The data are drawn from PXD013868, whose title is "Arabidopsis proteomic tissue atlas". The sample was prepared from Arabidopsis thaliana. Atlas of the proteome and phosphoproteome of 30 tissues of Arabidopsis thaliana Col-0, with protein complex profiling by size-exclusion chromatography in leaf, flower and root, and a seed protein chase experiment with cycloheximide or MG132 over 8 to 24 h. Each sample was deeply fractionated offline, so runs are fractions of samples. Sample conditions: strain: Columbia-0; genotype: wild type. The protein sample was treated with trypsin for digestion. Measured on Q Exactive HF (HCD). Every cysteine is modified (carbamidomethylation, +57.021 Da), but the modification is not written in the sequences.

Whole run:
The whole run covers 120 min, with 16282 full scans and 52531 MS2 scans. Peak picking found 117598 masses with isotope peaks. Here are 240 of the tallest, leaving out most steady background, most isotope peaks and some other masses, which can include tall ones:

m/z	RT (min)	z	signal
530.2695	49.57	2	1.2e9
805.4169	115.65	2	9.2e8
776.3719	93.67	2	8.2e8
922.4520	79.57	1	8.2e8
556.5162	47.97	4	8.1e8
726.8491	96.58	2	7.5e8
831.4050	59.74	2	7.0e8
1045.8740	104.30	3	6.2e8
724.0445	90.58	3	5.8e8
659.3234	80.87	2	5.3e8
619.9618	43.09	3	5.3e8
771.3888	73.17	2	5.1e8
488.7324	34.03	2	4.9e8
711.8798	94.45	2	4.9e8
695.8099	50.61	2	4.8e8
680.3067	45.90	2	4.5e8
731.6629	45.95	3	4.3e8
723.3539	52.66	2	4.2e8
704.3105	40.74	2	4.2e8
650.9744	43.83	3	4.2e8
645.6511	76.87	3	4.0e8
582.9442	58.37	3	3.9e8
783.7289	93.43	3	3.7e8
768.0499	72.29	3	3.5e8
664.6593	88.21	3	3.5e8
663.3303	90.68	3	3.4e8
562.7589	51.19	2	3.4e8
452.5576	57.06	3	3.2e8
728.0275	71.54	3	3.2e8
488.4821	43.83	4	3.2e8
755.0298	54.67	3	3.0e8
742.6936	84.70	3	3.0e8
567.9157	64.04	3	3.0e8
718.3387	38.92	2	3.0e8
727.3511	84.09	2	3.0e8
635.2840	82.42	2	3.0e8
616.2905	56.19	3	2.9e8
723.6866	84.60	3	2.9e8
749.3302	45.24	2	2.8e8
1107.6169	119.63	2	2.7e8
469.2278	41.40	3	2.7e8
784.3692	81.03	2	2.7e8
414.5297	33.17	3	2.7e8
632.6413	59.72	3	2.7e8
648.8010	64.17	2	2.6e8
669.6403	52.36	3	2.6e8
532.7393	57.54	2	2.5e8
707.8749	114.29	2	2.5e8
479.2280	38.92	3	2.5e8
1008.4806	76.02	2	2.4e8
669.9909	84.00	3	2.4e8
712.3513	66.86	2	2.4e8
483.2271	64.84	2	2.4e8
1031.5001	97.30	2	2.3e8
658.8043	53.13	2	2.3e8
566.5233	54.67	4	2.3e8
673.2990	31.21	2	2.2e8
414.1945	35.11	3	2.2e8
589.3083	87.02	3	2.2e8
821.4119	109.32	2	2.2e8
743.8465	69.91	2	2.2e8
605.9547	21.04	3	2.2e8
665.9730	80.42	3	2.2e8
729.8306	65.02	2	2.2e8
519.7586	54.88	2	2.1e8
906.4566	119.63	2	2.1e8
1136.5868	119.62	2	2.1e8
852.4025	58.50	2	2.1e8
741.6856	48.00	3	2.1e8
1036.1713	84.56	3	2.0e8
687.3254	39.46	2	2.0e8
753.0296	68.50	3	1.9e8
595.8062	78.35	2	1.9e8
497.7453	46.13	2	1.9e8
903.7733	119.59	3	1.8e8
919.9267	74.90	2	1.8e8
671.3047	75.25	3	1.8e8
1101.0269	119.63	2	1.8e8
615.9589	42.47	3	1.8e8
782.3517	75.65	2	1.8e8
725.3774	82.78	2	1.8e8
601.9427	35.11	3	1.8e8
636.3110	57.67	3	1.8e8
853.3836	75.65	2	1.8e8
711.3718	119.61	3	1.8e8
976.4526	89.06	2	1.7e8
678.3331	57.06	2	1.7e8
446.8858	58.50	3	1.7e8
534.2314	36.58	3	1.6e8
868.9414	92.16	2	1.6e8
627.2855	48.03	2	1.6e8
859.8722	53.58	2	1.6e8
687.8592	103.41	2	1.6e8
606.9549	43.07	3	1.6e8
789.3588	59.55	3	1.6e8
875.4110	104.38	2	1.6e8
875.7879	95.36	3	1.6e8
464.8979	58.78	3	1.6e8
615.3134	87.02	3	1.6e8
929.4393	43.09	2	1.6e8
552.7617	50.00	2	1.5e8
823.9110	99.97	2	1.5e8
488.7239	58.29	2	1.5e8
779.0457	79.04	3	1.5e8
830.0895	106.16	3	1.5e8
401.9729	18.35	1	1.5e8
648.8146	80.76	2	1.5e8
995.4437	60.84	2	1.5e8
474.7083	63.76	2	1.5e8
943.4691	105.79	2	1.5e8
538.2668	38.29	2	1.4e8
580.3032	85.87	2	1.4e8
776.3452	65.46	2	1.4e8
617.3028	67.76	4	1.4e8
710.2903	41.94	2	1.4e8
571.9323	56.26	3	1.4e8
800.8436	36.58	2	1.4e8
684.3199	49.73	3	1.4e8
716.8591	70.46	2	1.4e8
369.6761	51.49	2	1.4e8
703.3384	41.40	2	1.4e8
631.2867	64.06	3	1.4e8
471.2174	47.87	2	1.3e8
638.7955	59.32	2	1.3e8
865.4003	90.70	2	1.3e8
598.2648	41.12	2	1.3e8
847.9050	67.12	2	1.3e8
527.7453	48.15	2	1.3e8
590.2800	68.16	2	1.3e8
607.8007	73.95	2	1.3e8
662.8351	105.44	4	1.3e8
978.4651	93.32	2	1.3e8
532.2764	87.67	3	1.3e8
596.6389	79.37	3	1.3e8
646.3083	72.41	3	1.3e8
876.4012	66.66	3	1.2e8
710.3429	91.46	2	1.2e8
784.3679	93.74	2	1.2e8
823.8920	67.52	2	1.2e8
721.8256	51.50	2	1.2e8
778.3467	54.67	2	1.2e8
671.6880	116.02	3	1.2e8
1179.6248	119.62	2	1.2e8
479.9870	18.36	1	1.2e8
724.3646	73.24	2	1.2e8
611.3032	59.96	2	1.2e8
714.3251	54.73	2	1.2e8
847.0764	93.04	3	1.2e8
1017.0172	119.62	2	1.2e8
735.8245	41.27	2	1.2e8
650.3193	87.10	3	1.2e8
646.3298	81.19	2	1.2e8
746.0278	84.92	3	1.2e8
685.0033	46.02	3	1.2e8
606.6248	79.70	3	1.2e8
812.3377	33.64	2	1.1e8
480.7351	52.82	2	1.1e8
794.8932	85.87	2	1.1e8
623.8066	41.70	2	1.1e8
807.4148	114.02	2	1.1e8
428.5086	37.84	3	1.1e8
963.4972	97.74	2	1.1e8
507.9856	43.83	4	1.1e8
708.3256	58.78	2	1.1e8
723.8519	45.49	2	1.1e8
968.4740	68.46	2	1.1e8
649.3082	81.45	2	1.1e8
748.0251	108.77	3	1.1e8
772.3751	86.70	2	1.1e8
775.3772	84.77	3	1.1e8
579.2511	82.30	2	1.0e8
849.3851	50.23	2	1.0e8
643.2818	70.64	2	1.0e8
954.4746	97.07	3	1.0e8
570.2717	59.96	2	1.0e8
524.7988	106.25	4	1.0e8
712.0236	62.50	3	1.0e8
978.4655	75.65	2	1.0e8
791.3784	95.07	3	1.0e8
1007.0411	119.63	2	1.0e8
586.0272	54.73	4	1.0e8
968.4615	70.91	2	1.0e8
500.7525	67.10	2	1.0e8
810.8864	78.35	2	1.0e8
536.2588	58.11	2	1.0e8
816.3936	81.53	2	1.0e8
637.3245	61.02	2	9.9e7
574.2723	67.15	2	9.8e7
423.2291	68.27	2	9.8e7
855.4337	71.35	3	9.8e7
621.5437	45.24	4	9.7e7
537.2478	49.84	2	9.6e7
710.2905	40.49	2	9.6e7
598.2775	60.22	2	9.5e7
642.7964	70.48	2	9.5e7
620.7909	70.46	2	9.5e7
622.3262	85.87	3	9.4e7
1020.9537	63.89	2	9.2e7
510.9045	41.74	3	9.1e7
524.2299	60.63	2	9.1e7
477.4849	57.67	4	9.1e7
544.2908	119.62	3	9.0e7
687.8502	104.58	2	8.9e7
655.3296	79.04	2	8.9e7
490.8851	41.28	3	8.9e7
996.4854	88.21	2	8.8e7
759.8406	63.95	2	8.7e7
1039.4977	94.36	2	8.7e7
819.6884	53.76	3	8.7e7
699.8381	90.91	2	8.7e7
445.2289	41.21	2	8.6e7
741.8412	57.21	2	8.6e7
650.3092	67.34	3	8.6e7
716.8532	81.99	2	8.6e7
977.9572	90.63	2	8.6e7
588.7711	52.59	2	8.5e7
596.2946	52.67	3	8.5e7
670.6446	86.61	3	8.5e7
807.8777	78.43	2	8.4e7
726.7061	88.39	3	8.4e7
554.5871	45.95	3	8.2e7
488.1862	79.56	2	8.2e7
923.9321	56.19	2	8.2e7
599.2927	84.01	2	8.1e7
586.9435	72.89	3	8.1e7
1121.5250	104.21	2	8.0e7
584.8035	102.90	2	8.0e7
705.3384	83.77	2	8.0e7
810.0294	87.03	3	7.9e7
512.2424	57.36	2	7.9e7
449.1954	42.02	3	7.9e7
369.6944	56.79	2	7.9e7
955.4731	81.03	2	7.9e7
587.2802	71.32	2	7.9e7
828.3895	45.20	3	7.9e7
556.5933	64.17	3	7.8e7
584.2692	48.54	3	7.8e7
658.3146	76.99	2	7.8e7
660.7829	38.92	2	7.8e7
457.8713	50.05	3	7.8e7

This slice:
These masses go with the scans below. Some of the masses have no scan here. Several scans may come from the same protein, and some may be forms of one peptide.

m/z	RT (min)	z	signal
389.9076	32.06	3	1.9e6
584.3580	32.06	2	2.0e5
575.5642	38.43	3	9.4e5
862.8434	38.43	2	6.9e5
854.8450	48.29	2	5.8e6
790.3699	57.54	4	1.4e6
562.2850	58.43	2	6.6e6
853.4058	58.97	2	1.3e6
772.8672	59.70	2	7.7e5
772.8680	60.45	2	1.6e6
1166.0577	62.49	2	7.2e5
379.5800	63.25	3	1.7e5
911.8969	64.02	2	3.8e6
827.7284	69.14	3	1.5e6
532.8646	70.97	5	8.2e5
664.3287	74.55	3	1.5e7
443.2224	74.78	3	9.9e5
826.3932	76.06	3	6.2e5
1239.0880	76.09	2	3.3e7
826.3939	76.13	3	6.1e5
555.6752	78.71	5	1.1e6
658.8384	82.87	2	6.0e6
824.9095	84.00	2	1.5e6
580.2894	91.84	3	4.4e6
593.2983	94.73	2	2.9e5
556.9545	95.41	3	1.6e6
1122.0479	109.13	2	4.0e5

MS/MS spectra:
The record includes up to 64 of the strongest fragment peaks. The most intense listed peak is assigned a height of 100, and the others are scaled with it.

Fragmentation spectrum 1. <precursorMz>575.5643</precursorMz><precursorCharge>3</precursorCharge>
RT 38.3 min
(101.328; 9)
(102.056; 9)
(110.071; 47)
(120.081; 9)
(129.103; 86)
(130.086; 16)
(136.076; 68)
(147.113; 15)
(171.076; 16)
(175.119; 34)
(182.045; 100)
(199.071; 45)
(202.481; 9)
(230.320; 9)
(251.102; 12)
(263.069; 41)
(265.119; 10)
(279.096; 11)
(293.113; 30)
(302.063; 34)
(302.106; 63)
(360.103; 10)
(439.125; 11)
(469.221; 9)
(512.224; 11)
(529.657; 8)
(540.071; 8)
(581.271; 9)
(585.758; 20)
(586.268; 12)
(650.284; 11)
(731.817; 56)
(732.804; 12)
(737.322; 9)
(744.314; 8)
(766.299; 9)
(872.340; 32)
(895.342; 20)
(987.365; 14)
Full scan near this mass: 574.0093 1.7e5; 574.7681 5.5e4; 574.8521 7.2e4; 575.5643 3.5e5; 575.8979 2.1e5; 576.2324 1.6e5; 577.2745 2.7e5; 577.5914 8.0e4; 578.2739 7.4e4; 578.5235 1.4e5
First choice: DM(+15.99)YEFKEDCNTEK, almost certain
Fragment ions: y1-H2O 129.103, imm. Y 136.076, y11^2 731.817, b2-CH4SO 199.071, b2 263.069, y7 895.342, y9^2 585.758, y1-NH3 130.086, y1 147.113, y10^2 650.284, y8^2 512.224, imm. E 102.056, y6 766.299, imm. F 120.081
Another precursor seems to contribute: YDCMQYDR [z=2] - y1 175.119, b2 279.096, b3 439.125, y4 581.271, y6 872.340, y7 987.365

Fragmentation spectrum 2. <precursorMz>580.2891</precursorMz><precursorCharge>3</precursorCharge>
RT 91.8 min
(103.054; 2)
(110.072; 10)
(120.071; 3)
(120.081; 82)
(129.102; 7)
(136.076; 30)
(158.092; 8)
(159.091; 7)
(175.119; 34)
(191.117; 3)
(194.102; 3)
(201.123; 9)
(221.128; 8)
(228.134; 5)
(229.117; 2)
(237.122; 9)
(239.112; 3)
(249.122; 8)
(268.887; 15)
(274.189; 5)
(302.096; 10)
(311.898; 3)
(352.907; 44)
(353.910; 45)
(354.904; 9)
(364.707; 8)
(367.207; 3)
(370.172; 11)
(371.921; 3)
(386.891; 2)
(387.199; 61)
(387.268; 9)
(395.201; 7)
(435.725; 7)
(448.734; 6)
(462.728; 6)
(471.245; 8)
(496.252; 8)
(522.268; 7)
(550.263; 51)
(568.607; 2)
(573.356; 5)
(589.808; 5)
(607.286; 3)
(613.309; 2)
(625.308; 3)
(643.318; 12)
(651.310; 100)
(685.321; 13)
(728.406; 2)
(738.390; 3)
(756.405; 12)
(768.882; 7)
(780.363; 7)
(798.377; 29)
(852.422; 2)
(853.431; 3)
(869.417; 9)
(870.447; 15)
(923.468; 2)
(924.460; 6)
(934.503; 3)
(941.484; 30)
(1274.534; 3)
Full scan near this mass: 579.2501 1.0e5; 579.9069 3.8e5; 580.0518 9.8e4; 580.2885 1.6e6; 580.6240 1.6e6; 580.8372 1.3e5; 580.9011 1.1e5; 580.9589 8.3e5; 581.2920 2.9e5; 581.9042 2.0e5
First choice: GSLHTFLNAFTYPDR, almost certain
Fragment ions: y5 651.310, imm. F 120.081, y3 387.199, y4 550.263, y1 175.119, imm. Y 136.076, b9 941.484, y6 798.377, b8 870.447, b7 756.405, b6 643.318, y3-NH3 370.172, imm. H 110.072, int SL 201.123, y7 869.417, b9^2 471.245, int TF-CO 221.128, int TF 249.122, b5 496.252, y1-NH3 158.092, b8^2 435.725, y6-H2O 780.363, b4 395.201, b9-NH3 924.460, b9-NH3^2 462.728, int LN 228.134, b6-H2O 625.308, b7-H2O 738.390, int HT 239.112, a4 367.207, y3^2 194.102, b8-NH3 853.431, a7 728.406, y10-H2O^2 613.309, b9-H2O 923.468

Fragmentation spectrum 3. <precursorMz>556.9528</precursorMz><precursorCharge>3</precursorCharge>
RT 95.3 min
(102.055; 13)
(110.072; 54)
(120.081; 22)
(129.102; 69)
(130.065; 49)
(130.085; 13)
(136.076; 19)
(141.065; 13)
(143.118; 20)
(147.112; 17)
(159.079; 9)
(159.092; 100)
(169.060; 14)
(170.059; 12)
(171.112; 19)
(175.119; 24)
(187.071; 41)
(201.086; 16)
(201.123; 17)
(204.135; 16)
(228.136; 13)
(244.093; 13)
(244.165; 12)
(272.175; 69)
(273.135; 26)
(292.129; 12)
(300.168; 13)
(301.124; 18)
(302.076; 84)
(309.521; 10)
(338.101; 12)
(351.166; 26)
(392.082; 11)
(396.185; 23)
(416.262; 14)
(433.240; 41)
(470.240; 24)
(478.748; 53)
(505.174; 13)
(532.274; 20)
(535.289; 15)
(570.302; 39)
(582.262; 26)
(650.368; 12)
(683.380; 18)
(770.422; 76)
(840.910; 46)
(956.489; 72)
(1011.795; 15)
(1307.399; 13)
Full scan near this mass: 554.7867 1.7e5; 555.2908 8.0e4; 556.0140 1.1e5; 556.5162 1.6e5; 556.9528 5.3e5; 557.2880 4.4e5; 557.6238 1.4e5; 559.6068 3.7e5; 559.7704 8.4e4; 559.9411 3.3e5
First choice: EGLNWLWSLHTQGK, almost certain
Fragment ions: imm. W 159.092, y7 770.422, y8 956.489, y1-H2O 129.102, int WL-CO 272.175, imm. H 110.072, y8^2 478.748, y4 433.240, b2 187.071, y5 570.302, b5-H2O 582.262, y8-NH3^2 470.240, b4-H2O 396.185, int GL-CO 143.118, int GL 171.112, y6 683.380, y1 147.112, int SL 201.123, y2 204.135, y9^2 535.289, b2-H2O 169.060, int LN 228.136, int WL 300.168, y1-NH3 130.085, a1 102.055, a2 159.079

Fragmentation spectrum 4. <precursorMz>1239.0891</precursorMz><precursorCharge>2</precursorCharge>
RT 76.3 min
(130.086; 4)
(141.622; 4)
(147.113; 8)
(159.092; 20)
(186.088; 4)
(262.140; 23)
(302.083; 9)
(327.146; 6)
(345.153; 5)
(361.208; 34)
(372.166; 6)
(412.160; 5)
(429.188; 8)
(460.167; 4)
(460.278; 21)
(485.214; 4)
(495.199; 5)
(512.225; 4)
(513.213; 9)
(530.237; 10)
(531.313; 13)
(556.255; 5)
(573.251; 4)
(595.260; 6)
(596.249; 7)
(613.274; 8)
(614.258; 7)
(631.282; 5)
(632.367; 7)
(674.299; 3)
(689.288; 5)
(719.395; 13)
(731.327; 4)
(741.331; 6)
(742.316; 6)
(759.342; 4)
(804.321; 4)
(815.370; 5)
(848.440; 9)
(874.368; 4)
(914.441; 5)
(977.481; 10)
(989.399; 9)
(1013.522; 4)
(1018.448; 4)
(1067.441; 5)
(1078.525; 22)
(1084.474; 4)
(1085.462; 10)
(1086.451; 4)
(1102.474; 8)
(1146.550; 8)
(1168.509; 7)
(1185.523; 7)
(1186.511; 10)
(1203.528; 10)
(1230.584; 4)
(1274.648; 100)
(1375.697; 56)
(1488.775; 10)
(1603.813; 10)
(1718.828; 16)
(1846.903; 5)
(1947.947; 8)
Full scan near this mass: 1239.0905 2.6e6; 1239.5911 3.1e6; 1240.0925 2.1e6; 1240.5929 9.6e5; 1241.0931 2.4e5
First choice: ANWGTTQDDITPVTEESTAVVDK, almost certain
Fragment ions: y12 1274.648, y13 1375.697, y3 361.208, y2 262.140, y10 1078.525, y4 460.278, imm. W 159.092, y16 1718.828, y5 531.313, y7 719.395, b11-NH3 1186.511, y14 1488.775, b5 530.237, b10-NH3 1085.462, y15 1603.813, b11 1203.528, y9 977.481, b5-NH3 513.213, y8 848.440, b9 989.399, b10 1102.474, b6-H2O 613.274, y1 147.113, b4 429.188, y21^2 1146.550, y18 1947.947, b11-H2O 1185.523, y6 632.367, b6-NH3 614.258, b7-H2O 741.331, b3 372.166, b7-NH3 742.316, int WGT-H2O 327.146, b4-NH3 412.160, b6 631.282, int WGT 345.153, y17 1846.903, b5-H2O 512.225, b7 759.342, p-NH3^2 1230.584, b8 874.368, b2 186.088, b10-H2O 1084.474, y1-NH3 130.086, int TQDD 460.167

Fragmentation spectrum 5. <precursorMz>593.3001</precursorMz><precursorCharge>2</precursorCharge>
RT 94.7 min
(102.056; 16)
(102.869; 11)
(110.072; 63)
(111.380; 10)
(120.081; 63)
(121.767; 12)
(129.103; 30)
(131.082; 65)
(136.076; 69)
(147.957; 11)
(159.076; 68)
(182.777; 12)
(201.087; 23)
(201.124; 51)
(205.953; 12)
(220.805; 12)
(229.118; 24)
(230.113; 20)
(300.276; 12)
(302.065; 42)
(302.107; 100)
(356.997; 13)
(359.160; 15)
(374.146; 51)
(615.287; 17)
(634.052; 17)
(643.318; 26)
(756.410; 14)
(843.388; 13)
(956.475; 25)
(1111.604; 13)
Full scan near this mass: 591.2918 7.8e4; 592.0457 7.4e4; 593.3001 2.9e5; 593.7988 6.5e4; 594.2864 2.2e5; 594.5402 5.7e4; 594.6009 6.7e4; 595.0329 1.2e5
First choice: SAAEALGLVHW(+31.99), highly likely
Fragment ions: b2 159.076, a2 131.082, imm. H 110.072, y2 374.146, y5 643.318, y8 956.475, b3 230.113, imm. E 102.056, b4 359.160, y6 756.410

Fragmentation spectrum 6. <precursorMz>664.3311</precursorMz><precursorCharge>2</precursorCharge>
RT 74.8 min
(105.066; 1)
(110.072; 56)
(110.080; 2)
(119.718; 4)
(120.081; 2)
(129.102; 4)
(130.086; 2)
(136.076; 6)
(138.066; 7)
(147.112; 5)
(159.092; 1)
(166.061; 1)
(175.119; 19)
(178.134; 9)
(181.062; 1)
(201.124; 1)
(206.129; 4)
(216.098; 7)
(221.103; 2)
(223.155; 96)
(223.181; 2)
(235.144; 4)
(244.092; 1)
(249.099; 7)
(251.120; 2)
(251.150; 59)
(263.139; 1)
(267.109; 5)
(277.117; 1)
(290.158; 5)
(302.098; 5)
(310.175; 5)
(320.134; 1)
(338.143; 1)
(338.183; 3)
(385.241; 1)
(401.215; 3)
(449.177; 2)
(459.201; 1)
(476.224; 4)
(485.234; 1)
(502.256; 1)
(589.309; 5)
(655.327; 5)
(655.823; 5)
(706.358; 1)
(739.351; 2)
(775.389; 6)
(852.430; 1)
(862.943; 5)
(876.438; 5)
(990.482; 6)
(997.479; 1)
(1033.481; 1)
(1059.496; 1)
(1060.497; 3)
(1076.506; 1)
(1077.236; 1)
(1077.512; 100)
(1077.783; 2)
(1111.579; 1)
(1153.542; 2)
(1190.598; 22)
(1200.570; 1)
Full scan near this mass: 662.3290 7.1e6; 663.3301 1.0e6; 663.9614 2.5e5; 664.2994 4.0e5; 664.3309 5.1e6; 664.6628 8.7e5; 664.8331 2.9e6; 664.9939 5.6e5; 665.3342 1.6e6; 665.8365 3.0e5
First choice: HISNTWLWDR, almost certain
Fragment ions: y8 1077.512, a2 223.155, b2 251.150, imm. H 110.072, y9 1190.598, y1 175.119, int NT 216.098, y7 990.482, y5 775.389, y6 876.438, y4 589.309, p-NH3^2 655.823, p-H2O^2 655.327, y3 476.224, y8-NH3 1060.497, b3 338.183, b6 739.351, b9 1153.542, imm. W 159.092, int IS 201.124, y3-NH3 459.201, b7 852.430, y8-H2O 1059.496

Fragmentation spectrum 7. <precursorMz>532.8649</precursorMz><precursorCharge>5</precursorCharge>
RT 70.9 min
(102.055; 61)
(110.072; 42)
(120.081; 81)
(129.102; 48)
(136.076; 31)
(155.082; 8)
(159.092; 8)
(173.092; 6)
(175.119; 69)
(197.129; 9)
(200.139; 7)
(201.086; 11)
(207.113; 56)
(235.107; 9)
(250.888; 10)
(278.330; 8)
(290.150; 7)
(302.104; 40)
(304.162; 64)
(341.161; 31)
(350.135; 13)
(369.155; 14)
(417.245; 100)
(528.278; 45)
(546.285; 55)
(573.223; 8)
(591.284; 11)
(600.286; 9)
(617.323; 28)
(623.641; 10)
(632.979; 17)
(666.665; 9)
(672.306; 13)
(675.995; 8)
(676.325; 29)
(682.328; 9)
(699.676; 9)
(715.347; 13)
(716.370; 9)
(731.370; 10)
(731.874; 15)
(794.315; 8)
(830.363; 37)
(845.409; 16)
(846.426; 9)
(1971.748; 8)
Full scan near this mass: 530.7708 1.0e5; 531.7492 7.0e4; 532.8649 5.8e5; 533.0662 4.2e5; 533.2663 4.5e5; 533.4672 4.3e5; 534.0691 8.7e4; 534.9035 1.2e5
First choice: EALKQTEFHDPVRESFEAELER, highly likely
Fragment ions: y3 417.245, imm. F 120.081, y1 175.119, y2 304.162, a1 102.055, int SF-CO 207.113, y4 546.285, y4-H2O 528.278, imm. H 110.072, y5 617.323, y12^2+i 731.874, b2 201.086, b10-H2O^2 591.284, y12^2 731.370, int PV 197.129, int PVRESF 716.370, b10^2 600.286, int SF 235.107, a2 173.092

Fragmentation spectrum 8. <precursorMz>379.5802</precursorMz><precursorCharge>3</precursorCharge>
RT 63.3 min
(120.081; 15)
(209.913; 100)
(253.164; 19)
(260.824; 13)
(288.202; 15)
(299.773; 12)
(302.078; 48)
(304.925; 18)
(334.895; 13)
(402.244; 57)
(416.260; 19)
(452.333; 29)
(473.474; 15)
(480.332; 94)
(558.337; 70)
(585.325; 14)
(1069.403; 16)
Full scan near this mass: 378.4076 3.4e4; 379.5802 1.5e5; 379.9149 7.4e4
First choice: LRPLVGVNIR, highly likely
Fragment ions: b4 480.332, y5 558.337, y3 402.244, a4 452.333, b2-NH3 253.164, b8-H2O^2 416.260, y2 288.202

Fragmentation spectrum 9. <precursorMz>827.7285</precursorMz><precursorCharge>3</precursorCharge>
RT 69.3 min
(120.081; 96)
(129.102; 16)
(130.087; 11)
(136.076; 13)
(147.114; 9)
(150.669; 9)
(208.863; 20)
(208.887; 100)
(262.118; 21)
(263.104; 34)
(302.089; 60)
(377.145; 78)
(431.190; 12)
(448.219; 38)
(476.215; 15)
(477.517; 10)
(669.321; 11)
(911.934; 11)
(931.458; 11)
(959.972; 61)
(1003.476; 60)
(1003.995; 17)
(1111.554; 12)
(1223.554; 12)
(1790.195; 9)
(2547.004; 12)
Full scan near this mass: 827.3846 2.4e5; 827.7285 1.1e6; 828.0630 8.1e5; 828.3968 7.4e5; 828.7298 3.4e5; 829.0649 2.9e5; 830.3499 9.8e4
First choice: GGFDVSPTQQQLYEEHYNQIK, highly likely
Fragment ions: imm. F 120.081, b4 377.145, y15^2 959.972, y16^2 1003.476, a5 448.219, int FD 263.104, b3 262.118, y1-H2O 129.102, b5 476.215, imm. Y 136.076, y9 1223.554, y7 931.458, y1-NH3 130.087, y1 147.114

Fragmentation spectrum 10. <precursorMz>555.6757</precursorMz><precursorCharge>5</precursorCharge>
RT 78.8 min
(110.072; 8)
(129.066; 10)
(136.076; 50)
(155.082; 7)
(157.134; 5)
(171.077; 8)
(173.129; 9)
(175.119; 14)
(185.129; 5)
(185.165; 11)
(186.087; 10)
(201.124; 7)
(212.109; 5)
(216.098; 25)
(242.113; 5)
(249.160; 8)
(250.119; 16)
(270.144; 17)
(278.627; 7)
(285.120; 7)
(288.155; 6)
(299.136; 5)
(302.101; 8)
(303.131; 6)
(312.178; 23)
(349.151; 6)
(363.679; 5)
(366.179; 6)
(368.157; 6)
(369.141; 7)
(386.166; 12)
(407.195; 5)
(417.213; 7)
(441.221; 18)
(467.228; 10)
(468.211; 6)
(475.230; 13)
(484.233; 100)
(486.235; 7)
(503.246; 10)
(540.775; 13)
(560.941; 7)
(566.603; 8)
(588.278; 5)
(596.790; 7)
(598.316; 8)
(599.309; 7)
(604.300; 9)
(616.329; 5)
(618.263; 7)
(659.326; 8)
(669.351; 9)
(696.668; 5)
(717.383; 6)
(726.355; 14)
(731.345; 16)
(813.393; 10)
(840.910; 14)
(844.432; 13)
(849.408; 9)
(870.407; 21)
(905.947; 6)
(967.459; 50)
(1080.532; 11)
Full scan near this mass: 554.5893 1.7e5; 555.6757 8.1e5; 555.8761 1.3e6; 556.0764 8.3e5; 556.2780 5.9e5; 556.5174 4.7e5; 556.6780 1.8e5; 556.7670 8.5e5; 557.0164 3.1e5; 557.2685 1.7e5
First choice: TNSTVLANYIEDHHVLPGSGIDEHR, almost certain
Fragment ions: y9^2 484.233, y9 967.459, imm. Y 136.076, b2 216.098, y2 312.178, y8 870.407, y3 441.221, int STV-H2O 270.144, y6 726.355, y1 175.119, y9-H2O^2 475.230, y10^2 540.775, b4-H2O 386.166, y7 813.393, b5 503.246, y4^3 186.087, y16^3 604.300, y15^2 849.408, b7-H2O 669.351, int TV-CO 173.129, imm. H 110.072, y15^3 566.603, b6-H2O 598.316, int PG 155.082, b6-NH3 599.309, b3-H2O 285.120, y4^2 278.627, int TV 201.124, b3 303.131, y16^2 905.947, int STV 288.155, int ANY 349.151, b6 616.329, int PGSG 299.136, y7^2 407.195, y3-H2O^2 212.109, int LA-CO 157.134, y6^2 363.679, int PGS 242.113, int LA 185.129, y18^3 696.668

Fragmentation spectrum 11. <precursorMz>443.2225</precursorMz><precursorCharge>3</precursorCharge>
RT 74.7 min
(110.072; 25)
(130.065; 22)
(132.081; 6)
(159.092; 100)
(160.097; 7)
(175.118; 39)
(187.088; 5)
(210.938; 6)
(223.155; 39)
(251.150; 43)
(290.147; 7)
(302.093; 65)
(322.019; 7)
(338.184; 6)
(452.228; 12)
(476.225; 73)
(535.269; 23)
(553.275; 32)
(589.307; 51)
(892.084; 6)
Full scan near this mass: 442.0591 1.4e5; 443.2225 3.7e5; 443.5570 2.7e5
The same neutral mass as scan 6, at another charge and at about the same time. Recurring here: scan 6's b2, b3, y1, y3 and y4.
First choice: HISNTWLWDR, almost certain
Fragment ions: imm. W 159.092, y3 476.225, y4 589.307, b2 251.150, y1 175.118, a2 223.155, b5 553.275, imm. H 110.072, b5-H2O 535.269, b4 452.228, y2 290.147, imm. W+i 160.097, b3 338.184

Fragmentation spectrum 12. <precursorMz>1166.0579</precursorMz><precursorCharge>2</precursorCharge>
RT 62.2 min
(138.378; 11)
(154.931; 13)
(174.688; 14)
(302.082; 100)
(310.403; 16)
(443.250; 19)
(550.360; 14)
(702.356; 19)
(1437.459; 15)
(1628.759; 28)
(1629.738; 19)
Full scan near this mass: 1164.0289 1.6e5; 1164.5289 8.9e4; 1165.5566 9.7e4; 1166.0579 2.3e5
First choice: VTIEMQPDPEKATQEEVEEK at M+1, about even
Fragment ions: y14 1628.759, b6 702.356, b4 443.250

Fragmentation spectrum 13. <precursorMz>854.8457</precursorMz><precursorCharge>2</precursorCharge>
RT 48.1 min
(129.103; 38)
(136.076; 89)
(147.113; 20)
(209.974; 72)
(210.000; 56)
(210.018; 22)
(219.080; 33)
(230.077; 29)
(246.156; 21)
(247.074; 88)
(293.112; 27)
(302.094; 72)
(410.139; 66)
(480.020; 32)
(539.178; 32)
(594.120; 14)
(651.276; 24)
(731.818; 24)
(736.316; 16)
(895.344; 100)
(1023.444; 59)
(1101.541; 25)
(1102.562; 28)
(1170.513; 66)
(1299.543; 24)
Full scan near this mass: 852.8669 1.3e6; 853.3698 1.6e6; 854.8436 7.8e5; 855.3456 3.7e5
Compared with scan 1, this peptide measures about 15.99 Da lighter. The peaks in common include scan 1's y1, y7 and y11^2. Shifted by that mass: that scan's b2 to 247.074.
First choice: DMYEFKEDCNTEK, almost certain
Fragment ions: y7 895.344, imm. Y 136.076, b2 247.074, y9 1170.513, b3 410.139, y8 1023.444, y1-H2O 129.103, a2 219.080, b4 539.178, int YE 293.112, y5 651.276, y11^2 731.818, y10 1299.543, y1 147.113

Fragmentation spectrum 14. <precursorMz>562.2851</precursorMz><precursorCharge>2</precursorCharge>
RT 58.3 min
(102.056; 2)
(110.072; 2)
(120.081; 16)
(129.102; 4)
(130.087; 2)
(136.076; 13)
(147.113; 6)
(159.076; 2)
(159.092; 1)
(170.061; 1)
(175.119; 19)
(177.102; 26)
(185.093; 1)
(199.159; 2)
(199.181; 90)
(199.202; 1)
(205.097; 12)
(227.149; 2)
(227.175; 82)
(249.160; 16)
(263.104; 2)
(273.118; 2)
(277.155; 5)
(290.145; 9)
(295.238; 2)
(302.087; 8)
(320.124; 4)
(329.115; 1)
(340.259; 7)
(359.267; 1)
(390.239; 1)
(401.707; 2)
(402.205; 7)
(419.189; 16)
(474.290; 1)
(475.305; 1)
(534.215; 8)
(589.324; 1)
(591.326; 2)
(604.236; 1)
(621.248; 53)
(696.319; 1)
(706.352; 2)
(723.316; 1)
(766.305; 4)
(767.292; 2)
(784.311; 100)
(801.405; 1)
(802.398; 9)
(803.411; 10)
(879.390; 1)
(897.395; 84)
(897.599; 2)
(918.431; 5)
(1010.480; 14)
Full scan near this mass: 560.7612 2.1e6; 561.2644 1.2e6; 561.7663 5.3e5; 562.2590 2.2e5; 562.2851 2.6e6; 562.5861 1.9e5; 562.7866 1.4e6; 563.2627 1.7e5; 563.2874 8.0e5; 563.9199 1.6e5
First choice: LLIYSDEDR, almost certain
Fragment ions: y6 784.311, a2 199.181, y7 897.395, b2 227.175, y5 621.248, y1 175.119, y3 419.189, int IY-CO 249.160, y8 1010.480, imm. Y 136.076, y2 290.145, y4 534.215, b3 340.259, int IY 277.155, y6-H2O 766.305, y6-NH3 767.292, y2-NH3 273.118, imm. E 102.056, y7-H2O 879.390, int LIY 390.239

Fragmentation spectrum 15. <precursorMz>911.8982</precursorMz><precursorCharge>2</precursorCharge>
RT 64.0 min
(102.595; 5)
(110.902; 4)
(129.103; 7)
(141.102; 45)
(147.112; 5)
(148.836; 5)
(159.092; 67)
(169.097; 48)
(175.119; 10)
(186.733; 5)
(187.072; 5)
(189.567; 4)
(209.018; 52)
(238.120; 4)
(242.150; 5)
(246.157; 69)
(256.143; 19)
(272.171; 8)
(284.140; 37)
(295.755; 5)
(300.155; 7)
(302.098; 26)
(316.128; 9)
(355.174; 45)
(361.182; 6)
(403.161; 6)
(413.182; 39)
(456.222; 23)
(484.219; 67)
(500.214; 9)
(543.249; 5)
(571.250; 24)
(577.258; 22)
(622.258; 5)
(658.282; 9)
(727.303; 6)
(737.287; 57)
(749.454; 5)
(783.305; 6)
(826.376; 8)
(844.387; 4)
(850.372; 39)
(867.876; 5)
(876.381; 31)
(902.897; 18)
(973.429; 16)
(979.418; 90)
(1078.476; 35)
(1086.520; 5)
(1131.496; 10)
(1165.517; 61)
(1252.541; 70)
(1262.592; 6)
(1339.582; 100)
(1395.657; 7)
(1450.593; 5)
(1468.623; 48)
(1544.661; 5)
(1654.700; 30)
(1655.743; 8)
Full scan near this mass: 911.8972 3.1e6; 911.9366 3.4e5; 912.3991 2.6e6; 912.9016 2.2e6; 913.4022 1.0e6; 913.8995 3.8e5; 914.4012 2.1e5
First choice: APWESSSVEICSEDAR, almost certain
Fragment ions: y12 1339.582, y8 979.418, y11 1252.541, y2 246.157, imm. W 159.092, b4 484.219, y10 1165.517, y6 737.287, y13 1468.623, b2 169.097, b3 355.174, a2 141.102, int PWE 413.182, y7 850.372, int PW 284.140, y9 1078.476, y15^2 876.381, y14 1654.700, b5 571.250, a4 456.222, y5 577.258, int PW-CO 256.143, p-H2O^2 902.897, b9 973.429, y1 175.119, int PWES 500.214, int WE 316.128, b6 658.282, b8-H2O 826.376, int WES 403.161, b7-H2O 727.303, y3 361.182, b10 1086.520, y15-NH3^2 867.876, int DA 187.072, b8 844.387

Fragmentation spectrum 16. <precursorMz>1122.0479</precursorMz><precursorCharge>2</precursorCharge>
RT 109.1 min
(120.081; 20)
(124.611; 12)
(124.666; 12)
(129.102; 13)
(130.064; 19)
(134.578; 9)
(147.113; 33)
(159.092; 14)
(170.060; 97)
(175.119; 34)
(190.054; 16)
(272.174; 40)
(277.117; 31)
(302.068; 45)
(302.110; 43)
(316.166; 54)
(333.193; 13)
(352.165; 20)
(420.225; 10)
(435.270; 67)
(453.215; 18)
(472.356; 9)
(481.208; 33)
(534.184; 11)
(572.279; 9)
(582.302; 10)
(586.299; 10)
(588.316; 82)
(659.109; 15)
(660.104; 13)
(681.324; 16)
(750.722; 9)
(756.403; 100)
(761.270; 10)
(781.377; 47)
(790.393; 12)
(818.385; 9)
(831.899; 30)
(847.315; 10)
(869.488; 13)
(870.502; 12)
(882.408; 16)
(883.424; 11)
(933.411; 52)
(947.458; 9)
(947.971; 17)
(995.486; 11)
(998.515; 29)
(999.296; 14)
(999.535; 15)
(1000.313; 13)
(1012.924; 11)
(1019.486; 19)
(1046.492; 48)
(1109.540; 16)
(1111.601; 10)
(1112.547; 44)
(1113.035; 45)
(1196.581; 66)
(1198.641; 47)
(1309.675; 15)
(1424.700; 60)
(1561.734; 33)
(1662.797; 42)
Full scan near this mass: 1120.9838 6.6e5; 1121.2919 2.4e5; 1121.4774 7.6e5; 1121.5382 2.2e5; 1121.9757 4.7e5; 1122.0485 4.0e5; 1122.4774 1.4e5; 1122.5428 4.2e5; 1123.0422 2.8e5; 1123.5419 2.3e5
First choice: no reliable match
Seems to contain ions of: GFFEVTHDISNLTCADFLR [z=2] - y1 175.119, b3 352.165, y3 435.270, b4 481.208, b6 681.324, b7 818.385, y7 882.408, b8 933.411, b9 1046.492, y9 1109.540, y13 1561.734, y14 1662.797

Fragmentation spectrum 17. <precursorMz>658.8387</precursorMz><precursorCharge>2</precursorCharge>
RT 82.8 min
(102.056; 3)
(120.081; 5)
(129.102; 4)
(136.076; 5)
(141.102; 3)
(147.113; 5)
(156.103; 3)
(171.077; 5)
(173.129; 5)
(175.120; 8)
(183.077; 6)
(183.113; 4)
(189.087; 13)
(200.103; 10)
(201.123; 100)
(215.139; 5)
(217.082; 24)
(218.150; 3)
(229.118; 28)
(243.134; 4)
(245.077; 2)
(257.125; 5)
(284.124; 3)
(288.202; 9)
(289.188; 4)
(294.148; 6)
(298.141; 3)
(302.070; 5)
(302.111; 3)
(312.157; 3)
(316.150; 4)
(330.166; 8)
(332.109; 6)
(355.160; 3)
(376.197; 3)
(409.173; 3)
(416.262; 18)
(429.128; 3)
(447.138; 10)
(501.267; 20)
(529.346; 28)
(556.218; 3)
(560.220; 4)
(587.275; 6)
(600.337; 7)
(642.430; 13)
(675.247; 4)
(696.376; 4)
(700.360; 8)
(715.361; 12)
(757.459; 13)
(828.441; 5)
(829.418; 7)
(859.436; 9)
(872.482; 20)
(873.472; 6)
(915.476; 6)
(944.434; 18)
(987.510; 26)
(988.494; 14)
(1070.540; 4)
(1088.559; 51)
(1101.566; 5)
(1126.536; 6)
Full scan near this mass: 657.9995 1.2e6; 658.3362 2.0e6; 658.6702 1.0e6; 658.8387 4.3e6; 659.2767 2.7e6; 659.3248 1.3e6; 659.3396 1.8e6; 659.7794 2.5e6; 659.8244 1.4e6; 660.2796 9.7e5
First choice: DITDDDIIQLR, almost certain
Fragment ions: a2 201.123, y9 1088.559, y4 529.346, b2 229.118, y8 987.510, int TD 217.082, y7 872.482, y3 416.262, y6 757.459, y5 642.430, int TD-CO 189.087, int TDDD 447.138, y2 288.202, y1 175.120, b3 330.166, int TDD 332.109, int IT 215.139, b6 675.247, b5 560.220, y9-H2O 1070.540, b3-H2O 312.157

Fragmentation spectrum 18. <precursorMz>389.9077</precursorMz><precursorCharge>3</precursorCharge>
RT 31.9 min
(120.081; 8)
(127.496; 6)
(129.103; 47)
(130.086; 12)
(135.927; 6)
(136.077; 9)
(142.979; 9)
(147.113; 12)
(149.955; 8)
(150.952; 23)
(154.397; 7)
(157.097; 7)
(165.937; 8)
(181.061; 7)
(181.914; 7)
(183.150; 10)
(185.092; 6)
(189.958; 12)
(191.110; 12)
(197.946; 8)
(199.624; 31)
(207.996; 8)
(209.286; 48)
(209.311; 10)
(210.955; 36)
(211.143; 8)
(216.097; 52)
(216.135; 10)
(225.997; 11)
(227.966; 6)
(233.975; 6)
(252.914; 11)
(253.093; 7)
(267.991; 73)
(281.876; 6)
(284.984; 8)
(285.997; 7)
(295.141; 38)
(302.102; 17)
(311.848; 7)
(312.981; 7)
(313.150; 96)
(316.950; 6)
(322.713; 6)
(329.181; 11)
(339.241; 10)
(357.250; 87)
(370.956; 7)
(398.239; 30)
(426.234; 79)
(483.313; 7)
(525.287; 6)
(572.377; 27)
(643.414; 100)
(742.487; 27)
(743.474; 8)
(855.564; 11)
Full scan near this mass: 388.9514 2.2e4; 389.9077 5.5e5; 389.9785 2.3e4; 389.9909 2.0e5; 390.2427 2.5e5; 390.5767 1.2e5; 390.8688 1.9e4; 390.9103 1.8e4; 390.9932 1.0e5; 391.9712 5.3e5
First choice: PSQIVASKPLK, almost certain
Fragment ions: y6 643.414, b3 313.150, y3 357.250, b4 426.234, int SQ 216.097, y1-H2O 129.103, b3-H2O 295.141, a4 398.239, y7 742.487, y5 572.377, y1-NH3 130.086, y1 147.113, y8 855.564, int SQI 329.181, int SK 216.135, y3-H2O 339.241, int PL-CO 183.150, int PL 211.143, y9-H2O^2 483.313, a2 157.097, b2 185.092

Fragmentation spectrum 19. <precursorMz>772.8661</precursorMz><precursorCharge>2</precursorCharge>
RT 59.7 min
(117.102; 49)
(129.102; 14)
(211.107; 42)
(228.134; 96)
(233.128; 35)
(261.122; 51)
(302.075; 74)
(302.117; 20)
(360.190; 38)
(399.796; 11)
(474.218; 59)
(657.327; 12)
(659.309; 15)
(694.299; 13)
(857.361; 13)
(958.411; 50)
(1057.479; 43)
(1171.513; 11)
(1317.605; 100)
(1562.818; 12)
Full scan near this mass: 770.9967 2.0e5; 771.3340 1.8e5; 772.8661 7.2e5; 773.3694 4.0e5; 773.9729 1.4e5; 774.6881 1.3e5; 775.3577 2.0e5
First choice: VQPYVTYGYPN(+0.98)DK, highly likely
Fragment ions: y11 1317.605, b2 228.134, y4 474.218, int PY 261.122, y8 958.411, y9 1057.479, b2-NH3 211.107, int PYV 360.190, int PY-CO 233.128, y11^2 659.309, y1-H2O 129.102, y7 857.361, y6 694.299

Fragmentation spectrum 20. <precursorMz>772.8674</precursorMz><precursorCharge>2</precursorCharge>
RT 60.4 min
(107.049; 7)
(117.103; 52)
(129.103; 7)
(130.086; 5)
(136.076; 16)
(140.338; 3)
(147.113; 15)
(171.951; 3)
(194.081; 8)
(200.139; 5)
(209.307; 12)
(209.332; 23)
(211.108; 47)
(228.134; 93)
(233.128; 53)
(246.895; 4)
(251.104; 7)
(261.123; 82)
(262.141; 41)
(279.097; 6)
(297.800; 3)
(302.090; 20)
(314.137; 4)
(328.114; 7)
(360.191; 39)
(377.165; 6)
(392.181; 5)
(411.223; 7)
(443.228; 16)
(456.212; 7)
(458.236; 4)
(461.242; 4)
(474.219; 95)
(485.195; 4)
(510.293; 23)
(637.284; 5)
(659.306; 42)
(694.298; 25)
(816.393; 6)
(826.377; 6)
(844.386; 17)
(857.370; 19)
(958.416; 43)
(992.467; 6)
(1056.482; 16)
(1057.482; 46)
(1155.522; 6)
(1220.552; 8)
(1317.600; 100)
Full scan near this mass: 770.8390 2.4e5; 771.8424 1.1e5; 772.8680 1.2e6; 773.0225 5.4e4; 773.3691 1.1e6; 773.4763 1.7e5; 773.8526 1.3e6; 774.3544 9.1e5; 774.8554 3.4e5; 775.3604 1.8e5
The same precursor as scan 19. Shared peaks include that scan's b2, y4, y6, y7, y8, y9, y11 and y11^2.
First choice: VQPYVTYGYPN(+0.98)DK, almost certain
Fragment ions: y11 1317.600, y4 474.219, b2 228.134, int PY 261.123, int PY-CO 233.128, b2-NH3 211.108, y9 1057.482, y8 958.416, y11^2 659.306, y2 262.141, int PYV 360.191, y6 694.298, y7 857.370, imm. Y 136.076, y1 147.113, y10 1220.552, int PN(+0.98)D 328.114, y4-H2O 456.212, y1-H2O 129.103, y3 377.165, y5 637.284, a2 200.139, y1-NH3 130.086, int PYVT 461.242

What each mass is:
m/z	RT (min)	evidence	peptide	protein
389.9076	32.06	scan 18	PSQIVASKPLK	RGGB
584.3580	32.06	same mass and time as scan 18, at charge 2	PSQIVASKPLK	RGGB
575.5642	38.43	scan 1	DM(+15.99)YEFKEDCNTEK	DPE2
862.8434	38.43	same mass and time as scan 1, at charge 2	DM(+15.99)YEFKEDCNTEK	DPE2
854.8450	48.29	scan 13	DMYEFKEDCNTEK	DPE2
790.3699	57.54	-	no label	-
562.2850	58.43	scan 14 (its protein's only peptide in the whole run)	LLIYSDEDR	At3g03040 (rests on one peptide)
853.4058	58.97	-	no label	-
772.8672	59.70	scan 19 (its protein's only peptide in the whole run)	VQPYVTYGYPN(+0.98)DK	RPL7A (rests on one peptide)
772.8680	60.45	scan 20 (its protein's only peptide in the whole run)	VQPYVTYGYPN(+0.98)DK	RPL7A (rests on one peptide)
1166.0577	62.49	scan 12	VTIEMQPDPEKATQEEVEEK at M+1 (uncertain)	PREP1, if the peptide is right
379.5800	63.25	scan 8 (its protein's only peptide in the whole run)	LRPLVGVNIR	Regulator of chromosome condensation (RCC1) family protein (F4HQZ1) (rests on one peptide)
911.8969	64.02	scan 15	APWESSSVEICSEDAR	Uncharacterized protein (A0A5S9X6U9)
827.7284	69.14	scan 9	GGFDVSPTQQQLYEEHYNQIK	CHR24
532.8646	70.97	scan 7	EALKQTEFHDPVRESFEAELER	Uncharacterized protein (A0A178V8C7)
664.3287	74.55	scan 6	HISNTWLWDR	PREP1 (or a close relative)
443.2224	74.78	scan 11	HISNTWLWDR	PREP1 (or a close relative)
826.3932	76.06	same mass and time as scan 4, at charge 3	ANWGTTQDDITPVTEESTAVVDK	RGGB
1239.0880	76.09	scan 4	ANWGTTQDDITPVTEESTAVVDK	RGGB
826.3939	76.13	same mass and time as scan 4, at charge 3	ANWGTTQDDITPVTEESTAVVDK	RGGB
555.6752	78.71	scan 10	TNSTVLANYIEDHHVLPGSGIDEHR	Uncharacterized protein (A0A178V8C7)
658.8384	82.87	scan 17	DITDDDIIQLR	Uncharacterized protein (A0A5S9X6U9)
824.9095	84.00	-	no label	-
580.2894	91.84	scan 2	GSLHTFLNAFTYPDR	PREP1 (or a close relative)
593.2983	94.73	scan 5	SAAEALGLVHW(+31.99)	Uncharacterized protein (A0A5S9X6U9)
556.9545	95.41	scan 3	EGLNWLWSLHTQGK	CHR24
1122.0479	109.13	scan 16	no label	-

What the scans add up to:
- Scans 2, 6 and 11: 2 peptides of Presequence protease 1, chloroplastic/mitochondrial (PREP1, Q9LJL3). These scans cover residues 187-201 and 922-931 of its 1080 residues. Each could also come from a close relative. Scan 12 may belong here too.
- Scans 3 and 9: 2 peptides of Protein CHROMATIN REMODELING 24 (CHR24, Q8W103). These scans cover residues 383-396 and 903-923 of its 1090 residues.
- Scans 4 and 18: 2 peptides of RGG repeats nuclear RNA binding protein B (RGGB, O23593). These scans cover residues 17-27 and 160-182 of its 360 residues.
- Scans 5, 15 and 17: 3 peptides of Uncharacterized protein (C24_LOCUS10670, A0A5S9X6U9). These scans cover residues 260-270, 306-321 and 427-437 of its 437 residues.
- Scans 7 and 10: 2 peptides of Uncharacterized protein (AXX17_At3g44550, A0A178V8C7). These scans cover residues 492-513 and 868-892 of its 2221 residues.